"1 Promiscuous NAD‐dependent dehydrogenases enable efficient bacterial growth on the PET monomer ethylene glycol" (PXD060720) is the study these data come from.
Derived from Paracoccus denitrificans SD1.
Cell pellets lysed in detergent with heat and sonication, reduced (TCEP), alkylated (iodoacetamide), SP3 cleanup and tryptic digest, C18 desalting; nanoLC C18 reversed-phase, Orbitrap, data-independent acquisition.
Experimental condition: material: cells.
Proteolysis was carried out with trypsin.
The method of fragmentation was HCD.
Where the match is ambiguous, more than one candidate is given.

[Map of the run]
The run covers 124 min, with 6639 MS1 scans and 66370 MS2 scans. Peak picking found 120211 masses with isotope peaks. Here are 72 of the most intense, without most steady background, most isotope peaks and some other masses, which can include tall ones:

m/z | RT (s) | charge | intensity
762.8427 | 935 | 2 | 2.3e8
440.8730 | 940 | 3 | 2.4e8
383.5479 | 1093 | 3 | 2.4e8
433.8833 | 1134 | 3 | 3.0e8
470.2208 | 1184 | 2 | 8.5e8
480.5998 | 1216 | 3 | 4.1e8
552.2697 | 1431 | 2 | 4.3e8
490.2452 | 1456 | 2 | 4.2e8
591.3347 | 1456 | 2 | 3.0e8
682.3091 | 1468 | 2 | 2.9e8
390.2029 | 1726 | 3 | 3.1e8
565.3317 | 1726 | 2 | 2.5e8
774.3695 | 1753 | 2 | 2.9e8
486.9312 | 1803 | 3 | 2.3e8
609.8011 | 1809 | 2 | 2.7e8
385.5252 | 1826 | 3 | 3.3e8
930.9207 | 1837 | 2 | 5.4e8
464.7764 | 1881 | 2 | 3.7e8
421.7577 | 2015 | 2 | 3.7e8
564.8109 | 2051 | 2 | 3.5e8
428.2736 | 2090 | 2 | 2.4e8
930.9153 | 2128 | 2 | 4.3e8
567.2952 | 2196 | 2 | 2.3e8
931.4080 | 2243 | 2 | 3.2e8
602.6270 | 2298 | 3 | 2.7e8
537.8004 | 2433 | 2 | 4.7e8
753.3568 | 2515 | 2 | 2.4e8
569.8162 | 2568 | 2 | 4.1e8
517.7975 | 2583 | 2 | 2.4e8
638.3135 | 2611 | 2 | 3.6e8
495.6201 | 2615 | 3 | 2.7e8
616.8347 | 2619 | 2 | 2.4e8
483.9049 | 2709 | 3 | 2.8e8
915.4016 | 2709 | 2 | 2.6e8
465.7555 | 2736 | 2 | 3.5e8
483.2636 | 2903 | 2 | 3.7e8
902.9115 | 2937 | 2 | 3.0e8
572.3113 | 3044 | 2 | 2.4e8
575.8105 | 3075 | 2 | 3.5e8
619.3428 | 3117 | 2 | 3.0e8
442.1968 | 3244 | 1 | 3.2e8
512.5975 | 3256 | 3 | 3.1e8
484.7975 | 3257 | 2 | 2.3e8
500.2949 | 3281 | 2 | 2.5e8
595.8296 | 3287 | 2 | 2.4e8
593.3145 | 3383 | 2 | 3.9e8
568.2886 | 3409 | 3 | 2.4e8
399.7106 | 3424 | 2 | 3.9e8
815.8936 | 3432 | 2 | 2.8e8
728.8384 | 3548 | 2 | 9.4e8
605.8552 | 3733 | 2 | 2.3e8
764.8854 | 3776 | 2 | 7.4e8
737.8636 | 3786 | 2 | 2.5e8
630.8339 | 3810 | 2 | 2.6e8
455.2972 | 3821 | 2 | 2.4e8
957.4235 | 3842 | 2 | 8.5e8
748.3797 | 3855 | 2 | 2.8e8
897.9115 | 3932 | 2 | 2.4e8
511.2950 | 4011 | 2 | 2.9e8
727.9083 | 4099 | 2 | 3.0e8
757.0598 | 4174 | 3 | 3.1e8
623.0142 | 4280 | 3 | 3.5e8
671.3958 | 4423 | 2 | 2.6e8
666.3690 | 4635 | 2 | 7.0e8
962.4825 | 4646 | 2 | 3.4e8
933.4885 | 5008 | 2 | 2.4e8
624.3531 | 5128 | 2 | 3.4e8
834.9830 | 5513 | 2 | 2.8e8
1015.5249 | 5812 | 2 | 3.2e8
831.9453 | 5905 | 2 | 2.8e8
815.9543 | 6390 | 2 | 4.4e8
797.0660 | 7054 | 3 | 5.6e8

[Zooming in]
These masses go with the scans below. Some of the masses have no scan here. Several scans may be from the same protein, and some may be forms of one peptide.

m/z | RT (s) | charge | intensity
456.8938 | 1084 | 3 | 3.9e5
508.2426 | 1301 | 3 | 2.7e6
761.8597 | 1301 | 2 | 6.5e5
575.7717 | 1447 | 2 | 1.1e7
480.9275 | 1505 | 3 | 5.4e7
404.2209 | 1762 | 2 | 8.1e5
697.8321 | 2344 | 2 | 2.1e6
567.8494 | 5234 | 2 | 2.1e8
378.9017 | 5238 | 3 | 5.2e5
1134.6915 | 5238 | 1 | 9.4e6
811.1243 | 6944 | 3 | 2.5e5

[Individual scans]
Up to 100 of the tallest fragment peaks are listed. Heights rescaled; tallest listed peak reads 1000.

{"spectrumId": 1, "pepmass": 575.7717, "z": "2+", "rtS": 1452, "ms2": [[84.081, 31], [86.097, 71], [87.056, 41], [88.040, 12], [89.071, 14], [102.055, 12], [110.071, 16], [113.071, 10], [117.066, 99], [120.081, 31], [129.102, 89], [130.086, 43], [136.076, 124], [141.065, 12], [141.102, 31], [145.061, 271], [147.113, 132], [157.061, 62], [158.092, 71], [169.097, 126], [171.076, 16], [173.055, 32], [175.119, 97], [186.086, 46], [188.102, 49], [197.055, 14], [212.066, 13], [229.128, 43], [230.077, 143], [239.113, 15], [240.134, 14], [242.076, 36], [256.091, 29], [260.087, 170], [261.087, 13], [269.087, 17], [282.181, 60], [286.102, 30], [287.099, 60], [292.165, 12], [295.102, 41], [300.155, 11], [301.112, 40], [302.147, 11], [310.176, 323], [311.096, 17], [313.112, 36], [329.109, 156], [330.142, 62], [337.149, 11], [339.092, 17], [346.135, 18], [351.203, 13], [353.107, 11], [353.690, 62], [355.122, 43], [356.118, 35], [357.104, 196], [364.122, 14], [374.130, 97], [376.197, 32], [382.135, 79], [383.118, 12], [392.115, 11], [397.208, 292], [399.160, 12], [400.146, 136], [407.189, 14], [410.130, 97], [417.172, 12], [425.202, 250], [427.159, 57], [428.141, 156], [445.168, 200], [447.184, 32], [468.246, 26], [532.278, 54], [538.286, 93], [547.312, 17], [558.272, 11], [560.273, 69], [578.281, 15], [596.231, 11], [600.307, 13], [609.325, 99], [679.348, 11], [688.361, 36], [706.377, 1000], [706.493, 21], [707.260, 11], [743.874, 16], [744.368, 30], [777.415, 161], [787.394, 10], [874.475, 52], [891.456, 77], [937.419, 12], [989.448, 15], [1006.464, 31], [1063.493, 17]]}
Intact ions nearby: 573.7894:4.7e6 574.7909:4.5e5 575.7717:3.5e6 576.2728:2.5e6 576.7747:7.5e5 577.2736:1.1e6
Ions assigned:
  147.113 y1 +K
  310.176 y2 +Y
  425.202 y3 +D
  538.286 y4 +I
  609.325 y5 +A
  706.377 y6 +P
  353.690 y6 2+
  777.415 y7 +A
  891.456 y8 +N
  145.061 b2 +SG
  260.087 b3 +D
  374.130 b4 +N
  445.168 b5 +A
  129.102 y1-H2O
  130.086 y1-NH3
  292.165 y2-H2O
  407.189 y3-H2O
  688.361 y6-H2O
  989.448 y9-NH3
  242.076 b3-H2O
  356.118 b4-H2O
  357.104 b4-NH3
  427.159 b5-H2O
  428.141 b5-NH3
  596.231 b7-NH3
  117.066 a2
  346.135 a4
  417.172 a5
  141.102 internal AP-CO
  158.092 internal NA-CO
  169.097 internal AP
  173.055 internal GD
  186.086 internal NA
  230.077 internal DN
  240.134 internal APA
  282.181 internal PAI
  287.099 internal GDN
  300.155 internal AID
  301.112 internal DNA
  397.208 internal PAID
  560.273 internal PAIDY
  84.081 Imm-K-NH3
  86.097 Imm-L/I
  87.056 Imm-N
  88.040 Imm-D
  136.076 Imm-Y
Peptide candidates:
1) SGDNAPAIDYK | almost certain

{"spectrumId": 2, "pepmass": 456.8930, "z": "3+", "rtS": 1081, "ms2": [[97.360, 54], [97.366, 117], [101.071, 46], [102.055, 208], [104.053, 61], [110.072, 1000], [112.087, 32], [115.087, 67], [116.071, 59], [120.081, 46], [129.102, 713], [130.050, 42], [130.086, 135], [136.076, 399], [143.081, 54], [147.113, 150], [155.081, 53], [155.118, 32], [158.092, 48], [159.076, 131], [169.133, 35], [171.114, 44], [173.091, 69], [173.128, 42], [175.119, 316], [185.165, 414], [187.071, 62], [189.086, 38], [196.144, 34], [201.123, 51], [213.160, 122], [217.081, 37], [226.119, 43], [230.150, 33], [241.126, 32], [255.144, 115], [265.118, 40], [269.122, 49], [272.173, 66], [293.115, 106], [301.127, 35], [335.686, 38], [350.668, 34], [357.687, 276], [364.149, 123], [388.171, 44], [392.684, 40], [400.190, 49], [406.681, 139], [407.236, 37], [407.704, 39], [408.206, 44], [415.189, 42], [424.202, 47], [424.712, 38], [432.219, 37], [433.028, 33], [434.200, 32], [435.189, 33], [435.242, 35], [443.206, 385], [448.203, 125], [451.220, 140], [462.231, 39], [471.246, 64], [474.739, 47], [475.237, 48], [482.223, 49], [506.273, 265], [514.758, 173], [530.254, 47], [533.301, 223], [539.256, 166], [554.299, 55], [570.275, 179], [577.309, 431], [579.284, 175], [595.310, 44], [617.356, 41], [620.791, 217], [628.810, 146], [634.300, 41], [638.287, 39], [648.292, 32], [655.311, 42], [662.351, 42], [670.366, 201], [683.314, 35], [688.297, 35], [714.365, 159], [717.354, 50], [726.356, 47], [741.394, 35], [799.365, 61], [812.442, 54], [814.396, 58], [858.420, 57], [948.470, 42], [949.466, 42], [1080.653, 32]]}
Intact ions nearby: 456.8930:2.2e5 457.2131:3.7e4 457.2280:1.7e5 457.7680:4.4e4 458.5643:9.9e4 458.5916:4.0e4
Ions assigned:
  175.119 y1 +R
  272.173 y2 +P
  435.242 y3 +Y
  506.273 y4 +A
  577.309 y5 +A
  714.365 y6 +H
  357.687 y6 2+
  948.470 y8 +AY
  474.739 y8 2+
  539.256 y9 2+ +E
  620.791 y10 2+ +Y
  655.311 b5
  158.092 y1-NH3
  255.144 y2-NH3
  530.254 y9-H2O 2+
  638.287 b5-NH3
  388.171 b6-NH3 2+
  451.220 precursor-NH3 3+
  364.149 internal YEA
  443.206 internal AYHA
  102.055 Imm-E
  110.072 Imm-H
  112.087 Imm-R-NH3
  136.076 Imm-Y
  475.237 y8 2+ isotope
  949.466 y8 isotope
Peptide candidates:
1) KYEAYHAAYPR | almost certain

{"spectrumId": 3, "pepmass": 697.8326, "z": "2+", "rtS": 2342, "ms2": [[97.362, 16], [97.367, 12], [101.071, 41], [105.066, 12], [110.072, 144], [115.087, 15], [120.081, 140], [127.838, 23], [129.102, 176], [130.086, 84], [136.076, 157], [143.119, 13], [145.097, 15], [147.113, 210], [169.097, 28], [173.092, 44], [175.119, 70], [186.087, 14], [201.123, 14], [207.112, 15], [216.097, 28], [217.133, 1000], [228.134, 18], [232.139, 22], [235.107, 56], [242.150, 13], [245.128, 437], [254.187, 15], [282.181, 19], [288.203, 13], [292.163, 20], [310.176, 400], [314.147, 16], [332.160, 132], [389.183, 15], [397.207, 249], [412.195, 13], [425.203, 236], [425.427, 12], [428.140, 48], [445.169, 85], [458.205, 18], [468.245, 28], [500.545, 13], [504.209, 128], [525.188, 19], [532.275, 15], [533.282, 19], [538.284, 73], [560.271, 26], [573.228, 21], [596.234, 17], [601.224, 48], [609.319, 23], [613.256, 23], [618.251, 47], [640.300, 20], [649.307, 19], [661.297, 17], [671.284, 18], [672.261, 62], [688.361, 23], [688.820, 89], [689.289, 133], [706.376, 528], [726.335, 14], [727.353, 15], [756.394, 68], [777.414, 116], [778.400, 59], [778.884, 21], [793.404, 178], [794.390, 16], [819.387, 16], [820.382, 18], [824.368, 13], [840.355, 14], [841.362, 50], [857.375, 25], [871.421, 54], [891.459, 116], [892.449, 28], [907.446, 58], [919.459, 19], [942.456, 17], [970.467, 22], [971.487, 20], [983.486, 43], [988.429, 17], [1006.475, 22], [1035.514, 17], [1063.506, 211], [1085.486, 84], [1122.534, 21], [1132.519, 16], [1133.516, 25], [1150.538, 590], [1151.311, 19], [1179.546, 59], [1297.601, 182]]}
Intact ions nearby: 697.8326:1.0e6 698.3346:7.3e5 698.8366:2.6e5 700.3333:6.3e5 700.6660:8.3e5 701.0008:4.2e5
Against scan 1, this peptide measures about 244.12 Da heavier. Recurring here: that scan's y1, y2, y3, y4, y5, y6, y7 and y8. Moved by the same mass: scan 1's b2 to 389.183 (b4 here), b3 to 504.209 (b5 here), b4 to 618.251 (b6 here), b5 to 689.289 (b7 here).
Ions assigned:
  147.113 y1 +K
  310.176 y2 +Y
  425.203 y3 +D
  538.284 y4 +I
  609.319 y5 +A
  706.376 y6 +P
  777.414 y7 +A
  891.459 y8 +N
  1006.475 y9 +D
  1063.506 y10 +G
  1150.538 y11 +S
  1297.601 y12 +F
  649.307 y12 2+
  245.128 b2 +PF
  332.160 b3 +S
  389.183 b4 +G
  504.209 b5 +D
  618.251 b6 +N
  689.289 b7 +A
  857.375 b9 +PA
  970.467 b10 +I
  1085.486 b11 +D
  129.102 y1-H2O
  130.086 y1-NH3
  292.163 y2-H2O
  688.361 y6-H2O
  1132.519 y11-H2O
  1133.516 y11-NH3
  640.300 y12-H2O 2+
  314.147 b3-H2O
  601.224 b6-NH3
  671.284 b7-H2O
  672.261 b7-NH3
  840.355 b9-NH3
  217.133 a2
  661.297 a7
  169.097 internal AP
  186.087 internal NA
  207.112 internal FS-CO
  235.107 internal FS
  282.181 internal PAI
  397.207 internal PAID
  560.271 internal PAIDY
  120.081 Imm-F
  136.076 Imm-Y
Peptide candidates:
1) PFSGDNAPAIDYK | almost certain

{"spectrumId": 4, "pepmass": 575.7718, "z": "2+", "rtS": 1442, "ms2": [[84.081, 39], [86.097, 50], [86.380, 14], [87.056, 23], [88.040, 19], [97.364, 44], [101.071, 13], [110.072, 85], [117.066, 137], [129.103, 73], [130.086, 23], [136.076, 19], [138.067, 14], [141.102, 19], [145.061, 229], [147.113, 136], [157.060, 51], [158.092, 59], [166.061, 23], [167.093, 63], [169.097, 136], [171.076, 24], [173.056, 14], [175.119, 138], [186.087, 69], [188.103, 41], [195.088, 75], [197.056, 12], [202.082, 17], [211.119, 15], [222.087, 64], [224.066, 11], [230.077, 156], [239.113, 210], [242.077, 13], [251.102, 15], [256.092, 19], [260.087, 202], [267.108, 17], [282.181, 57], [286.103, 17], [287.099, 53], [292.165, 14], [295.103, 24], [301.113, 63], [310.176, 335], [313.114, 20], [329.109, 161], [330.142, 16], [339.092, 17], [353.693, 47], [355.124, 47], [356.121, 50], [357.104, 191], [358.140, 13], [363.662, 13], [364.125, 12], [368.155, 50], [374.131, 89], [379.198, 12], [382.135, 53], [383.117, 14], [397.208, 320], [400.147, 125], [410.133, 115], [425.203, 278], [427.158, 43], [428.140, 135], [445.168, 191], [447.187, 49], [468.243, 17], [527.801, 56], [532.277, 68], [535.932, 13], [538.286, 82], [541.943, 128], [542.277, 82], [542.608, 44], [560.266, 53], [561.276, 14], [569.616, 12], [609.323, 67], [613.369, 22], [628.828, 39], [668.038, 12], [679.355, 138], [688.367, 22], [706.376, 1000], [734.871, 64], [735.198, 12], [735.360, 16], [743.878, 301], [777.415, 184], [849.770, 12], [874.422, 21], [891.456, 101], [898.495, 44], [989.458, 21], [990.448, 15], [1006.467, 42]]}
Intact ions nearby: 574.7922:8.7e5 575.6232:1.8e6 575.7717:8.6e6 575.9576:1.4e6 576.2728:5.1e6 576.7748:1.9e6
The same precursor as scan 1 and at about the same time. Shared peaks include scan 1's y2, y3, y4, y5, y6, y6 2+, y7 and y8.
Ions assigned:
  147.113 y1 +K
  310.176 y2 +Y
  425.203 y3 +D
  538.286 y4 +I
  609.323 y5 +A
  706.376 y6 +P
  353.693 y6 2+
  777.415 y7 +A
  891.456 y8 +N
  145.061 b2 +SG
  260.087 b3 +D
  374.131 b4 +N
  445.168 b5 +A
  129.103 y1-H2O
  130.086 y1-NH3
  292.165 y2-H2O
  688.367 y6-H2O
  874.422 y8-NH3
  989.458 y9-NH3
  242.077 b3-H2O
  356.121 b4-H2O
  357.104 b4-NH3
  427.158 b5-H2O
  428.140 b5-NH3
  117.066 a2
  141.102 internal AP-CO
  158.092 internal NA-CO
  169.097 internal AP
  173.056 internal GD
  186.087 internal NA
  202.082 internal DN-CO
  230.077 internal DN
  282.181 internal PAI
  287.099 internal GDN
  301.113 internal DNA
  397.208 internal PAID
  84.081 Imm-K-NH3
  86.097 Imm-L/I
  87.056 Imm-N
  88.040 Imm-D
  136.076 Imm-Y
Peptide candidates:
1) SGDNAPAIDYK | almost certain

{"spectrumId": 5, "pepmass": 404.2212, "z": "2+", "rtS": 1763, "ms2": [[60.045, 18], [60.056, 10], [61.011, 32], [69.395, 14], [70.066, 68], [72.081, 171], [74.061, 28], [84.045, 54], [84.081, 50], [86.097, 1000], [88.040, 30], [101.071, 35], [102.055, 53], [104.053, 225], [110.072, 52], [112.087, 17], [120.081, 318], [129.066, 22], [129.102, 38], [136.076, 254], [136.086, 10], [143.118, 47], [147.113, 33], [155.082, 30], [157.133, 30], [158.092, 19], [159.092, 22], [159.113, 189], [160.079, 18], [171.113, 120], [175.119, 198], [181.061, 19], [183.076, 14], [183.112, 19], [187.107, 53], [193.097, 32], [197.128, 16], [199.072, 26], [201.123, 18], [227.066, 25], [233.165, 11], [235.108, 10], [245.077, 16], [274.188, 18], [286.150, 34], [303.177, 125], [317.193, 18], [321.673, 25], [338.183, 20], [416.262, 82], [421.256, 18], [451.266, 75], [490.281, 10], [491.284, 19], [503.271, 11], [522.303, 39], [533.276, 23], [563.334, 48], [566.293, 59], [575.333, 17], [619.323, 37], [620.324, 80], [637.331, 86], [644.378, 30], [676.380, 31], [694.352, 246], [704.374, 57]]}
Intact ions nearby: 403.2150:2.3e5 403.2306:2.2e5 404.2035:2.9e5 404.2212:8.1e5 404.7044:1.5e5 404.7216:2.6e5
Ions assigned:
  175.119 y1 +R
  338.183 y2 +Y
  451.266 y3 +L
  566.293 y4 +D
  637.331 y5 +A
  694.352 y6 +G
  171.113 b2 +LG
  158.092 y1-NH3
  619.323 y5-H2O
  143.118 a2
  101.071 internal GA-CO
  129.066 internal GA
  86.097 Imm-L/I
  88.040 Imm-D
  112.087 Imm-R-NH3
  136.076 Imm-Y
Peptide candidates:
1) LGADLYR | highly likely
2) LGADYLR | less likely
More than one peptide fits the precursor and some of the fragments.

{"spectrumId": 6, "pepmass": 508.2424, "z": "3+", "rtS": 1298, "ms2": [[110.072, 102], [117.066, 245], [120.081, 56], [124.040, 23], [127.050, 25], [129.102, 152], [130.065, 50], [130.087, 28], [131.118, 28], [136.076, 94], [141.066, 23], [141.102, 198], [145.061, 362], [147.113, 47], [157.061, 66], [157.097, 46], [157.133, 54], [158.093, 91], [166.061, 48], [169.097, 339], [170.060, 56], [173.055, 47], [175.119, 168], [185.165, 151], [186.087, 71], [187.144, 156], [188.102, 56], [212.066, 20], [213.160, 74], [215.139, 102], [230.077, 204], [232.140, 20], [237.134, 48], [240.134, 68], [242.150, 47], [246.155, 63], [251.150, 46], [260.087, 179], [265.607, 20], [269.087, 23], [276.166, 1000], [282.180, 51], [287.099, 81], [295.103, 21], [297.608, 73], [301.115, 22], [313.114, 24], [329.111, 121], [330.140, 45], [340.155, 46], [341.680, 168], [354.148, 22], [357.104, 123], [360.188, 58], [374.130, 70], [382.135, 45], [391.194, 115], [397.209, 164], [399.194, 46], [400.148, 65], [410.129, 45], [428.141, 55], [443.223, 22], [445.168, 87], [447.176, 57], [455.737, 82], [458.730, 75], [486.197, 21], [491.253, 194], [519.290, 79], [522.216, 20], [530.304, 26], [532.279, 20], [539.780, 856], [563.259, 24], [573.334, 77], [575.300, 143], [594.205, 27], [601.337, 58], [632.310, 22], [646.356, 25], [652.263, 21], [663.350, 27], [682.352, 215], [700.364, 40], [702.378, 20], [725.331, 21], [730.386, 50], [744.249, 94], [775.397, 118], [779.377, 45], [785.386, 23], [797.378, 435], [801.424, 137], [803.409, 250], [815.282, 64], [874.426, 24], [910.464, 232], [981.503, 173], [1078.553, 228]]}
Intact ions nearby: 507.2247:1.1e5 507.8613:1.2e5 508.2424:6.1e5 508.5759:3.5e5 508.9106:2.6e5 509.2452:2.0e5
Against scan 4, this peptide measures about 372.18 Da heavier. Recurring here: that scan's b2, b3, b4 and b5. Shifted by that mass: that scan's y1 to 519.290 (y4 here), y2 to 682.352 (y5 here), y3 to 797.378 (y6 here), y4 to 910.464 (y7 here), y5 to 981.503 (y8 here).
Ions assigned:
  175.119 y1 +R
  276.166 y2 +T
  391.194 y3 +D
  519.290 y4 +K
  682.352 y5 +Y
  341.680 y5 2+
  797.378 y6 +D
  399.194 y6 2+
  910.464 y7 +I
  455.737 y7 2+
  981.503 y8 +A
  491.253 y8 2+
  1078.553 y9 +P
  539.780 y9 2+
  575.300 y10 2+ +A
  145.061 b2 +SG
  260.087 b3 +D
  374.130 b4 +N
  445.168 b5 +A
  158.093 y1-NH3
  127.050 b2-H2O
  357.104 b4-NH3
  428.141 b5-NH3
  117.066 a2
  141.102 internal AP-CO
  169.097 internal AP
  173.055 internal GD
  186.087 internal NA
  230.077 internal DN
  240.134 internal APA
  282.180 internal PAI
  287.099 internal GDN
  301.115 internal DNA
  397.209 internal PAID
  522.216 internal DYKD
  136.076 Imm-Y
Peptide candidates:
1) SGDNAPAIDYKDTR | almost certain

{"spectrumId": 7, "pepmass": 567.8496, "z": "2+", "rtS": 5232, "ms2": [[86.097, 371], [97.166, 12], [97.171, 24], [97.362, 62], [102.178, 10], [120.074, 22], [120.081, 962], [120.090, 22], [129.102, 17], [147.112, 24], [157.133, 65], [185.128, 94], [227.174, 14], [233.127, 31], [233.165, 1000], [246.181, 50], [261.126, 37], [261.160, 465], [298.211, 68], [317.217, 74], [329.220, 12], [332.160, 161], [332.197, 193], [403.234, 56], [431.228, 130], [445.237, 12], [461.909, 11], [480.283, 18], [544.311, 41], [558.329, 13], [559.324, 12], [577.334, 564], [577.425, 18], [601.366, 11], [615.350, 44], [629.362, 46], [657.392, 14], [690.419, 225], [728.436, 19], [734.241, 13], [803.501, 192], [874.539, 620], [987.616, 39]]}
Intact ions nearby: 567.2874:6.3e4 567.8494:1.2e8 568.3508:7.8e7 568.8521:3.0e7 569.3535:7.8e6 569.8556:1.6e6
Ions assigned:
  147.112 y1 +K
  246.181 y2 +V
  317.217 y3 +A
  480.283 y4 +Y
  577.334 y5 +P
  690.419 y6 +L
  803.501 y7 +L
  874.539 y8 +A
  987.616 y9 +L
  261.160 b2 +FL
  332.197 b3 +A
  129.102 y1-H2O
  233.165 a2
  157.133 internal LA-CO
  185.128 internal LA
  227.174 internal LL
  298.211 internal LAL
  332.160 internal PYA
  431.228 internal PYAV
  86.097 Imm-L/I
  120.081 Imm-F
Peptide candidates:
1) FLALLPYAVK | almost certain

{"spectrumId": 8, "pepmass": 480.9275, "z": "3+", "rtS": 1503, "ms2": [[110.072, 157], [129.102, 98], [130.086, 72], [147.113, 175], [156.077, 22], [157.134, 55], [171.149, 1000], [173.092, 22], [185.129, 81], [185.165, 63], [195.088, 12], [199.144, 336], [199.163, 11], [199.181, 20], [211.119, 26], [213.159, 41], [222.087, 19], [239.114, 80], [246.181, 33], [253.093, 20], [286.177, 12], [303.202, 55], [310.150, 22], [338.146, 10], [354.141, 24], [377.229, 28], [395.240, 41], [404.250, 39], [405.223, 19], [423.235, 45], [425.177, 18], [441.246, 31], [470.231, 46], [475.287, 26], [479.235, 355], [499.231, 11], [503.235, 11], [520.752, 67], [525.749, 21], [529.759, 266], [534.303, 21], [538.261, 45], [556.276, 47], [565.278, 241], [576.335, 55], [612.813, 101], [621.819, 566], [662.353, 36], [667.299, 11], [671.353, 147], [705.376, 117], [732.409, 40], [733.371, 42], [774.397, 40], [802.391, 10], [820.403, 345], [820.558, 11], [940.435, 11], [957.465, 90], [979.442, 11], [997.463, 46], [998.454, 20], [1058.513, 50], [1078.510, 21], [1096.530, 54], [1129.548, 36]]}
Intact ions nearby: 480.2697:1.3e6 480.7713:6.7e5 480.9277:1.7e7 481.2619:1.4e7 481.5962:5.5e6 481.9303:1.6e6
Ions assigned: nothing assigned
Peptide candidates: no reliable match
Some peaks fit a peptide that may have been co-isolated: VVLATHNETATGVK (3+, m/z 480.60): y1 147.113, b2 199.144, y2 246.181, y3 303.202, y4 404.250, y5 475.287, y6 576.335, y7 705.376

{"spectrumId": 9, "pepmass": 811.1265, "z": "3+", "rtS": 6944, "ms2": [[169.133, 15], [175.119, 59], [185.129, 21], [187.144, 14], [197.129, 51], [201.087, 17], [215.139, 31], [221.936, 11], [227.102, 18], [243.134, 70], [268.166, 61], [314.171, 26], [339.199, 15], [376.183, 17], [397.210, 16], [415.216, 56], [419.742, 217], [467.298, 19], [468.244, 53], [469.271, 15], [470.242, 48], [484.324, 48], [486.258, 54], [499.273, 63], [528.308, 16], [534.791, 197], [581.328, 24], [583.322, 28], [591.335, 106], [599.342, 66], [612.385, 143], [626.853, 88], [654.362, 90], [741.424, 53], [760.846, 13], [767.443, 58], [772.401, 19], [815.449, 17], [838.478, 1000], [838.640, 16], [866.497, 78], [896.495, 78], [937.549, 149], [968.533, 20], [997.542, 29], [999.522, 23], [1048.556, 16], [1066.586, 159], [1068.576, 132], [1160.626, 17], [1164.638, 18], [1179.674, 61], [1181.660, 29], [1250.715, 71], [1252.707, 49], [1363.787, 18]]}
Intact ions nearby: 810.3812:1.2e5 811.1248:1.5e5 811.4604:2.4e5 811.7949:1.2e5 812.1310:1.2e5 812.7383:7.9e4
Ions assigned:
  175.119 y1 +R
  484.324 y4 +PVL
  612.385 y6 +GA
  741.424 y7 +E
  838.478 y8 +P
  419.742 y8 2+
  937.549 y9 +V
  469.271 y9 2+
  1066.586 y10 +E
  1179.674 y11 +L
  1250.715 y12 +A
  1363.787 y13 +L
  215.139 b2 +LT
  415.216 b4 +AE
  528.308 b5 +L
  599.342 b6 +A
  767.443 b8 +PA
  866.497 b9 +V
  997.542 b10 +M
  1068.576 b11 +A
  1181.660 b12 +L
  1252.707 b13 +A
  467.298 y4-NH3
  197.129 b2-H2O
  268.166 b3-H2O
  397.210 b4-H2O
  581.328 b6-H2O
  187.144 a2
  185.129 internal LA
  201.087 internal AE
  227.102 internal PE
  243.134 internal EL
  314.171 internal AEL
  470.242 internal PAVMA
Peptide candidates:
1) LTAELAPAVMALALEVPEGAPVLR | almost certain

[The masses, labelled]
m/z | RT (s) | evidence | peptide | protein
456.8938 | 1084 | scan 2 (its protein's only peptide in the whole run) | KYEAYHAAYPR | xylB (rests on one peptide)
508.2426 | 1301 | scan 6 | SGDNAPAIDYKDTR | rpsR
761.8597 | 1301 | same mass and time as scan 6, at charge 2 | SGDNAPAIDYKDTR | rpsR
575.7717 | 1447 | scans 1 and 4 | SGDNAPAIDYK | rpsR
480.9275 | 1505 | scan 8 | no label | -
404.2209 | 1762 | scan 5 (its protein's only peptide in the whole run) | LGADLYR | Fumarate reductase/succinate dehydrogenase flavoprotein domain protein (A1B7W9) (rests on one peptide)
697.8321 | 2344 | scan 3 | PFSGDNAPAIDYK | rpsR
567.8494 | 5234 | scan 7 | FLALLPYAVK | rpsR
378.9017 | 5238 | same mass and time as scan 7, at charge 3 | FLALLPYAVK | rpsR
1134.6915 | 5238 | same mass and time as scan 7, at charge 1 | FLALLPYAVK | rpsR
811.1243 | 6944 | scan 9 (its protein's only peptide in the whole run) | LTAELAPAVMALALEVPEGAPVLR | Transcriptional regulator, GntR family (A1BBF0) (rests on one peptide)

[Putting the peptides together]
- Scans 1, 3, 4, 6 and 7: 4 peptides of Small ribosomal subunit protein bS18 (rpsR, A1B0F7). These scans cover residues 14-29 and 66-75 of its 75 residues.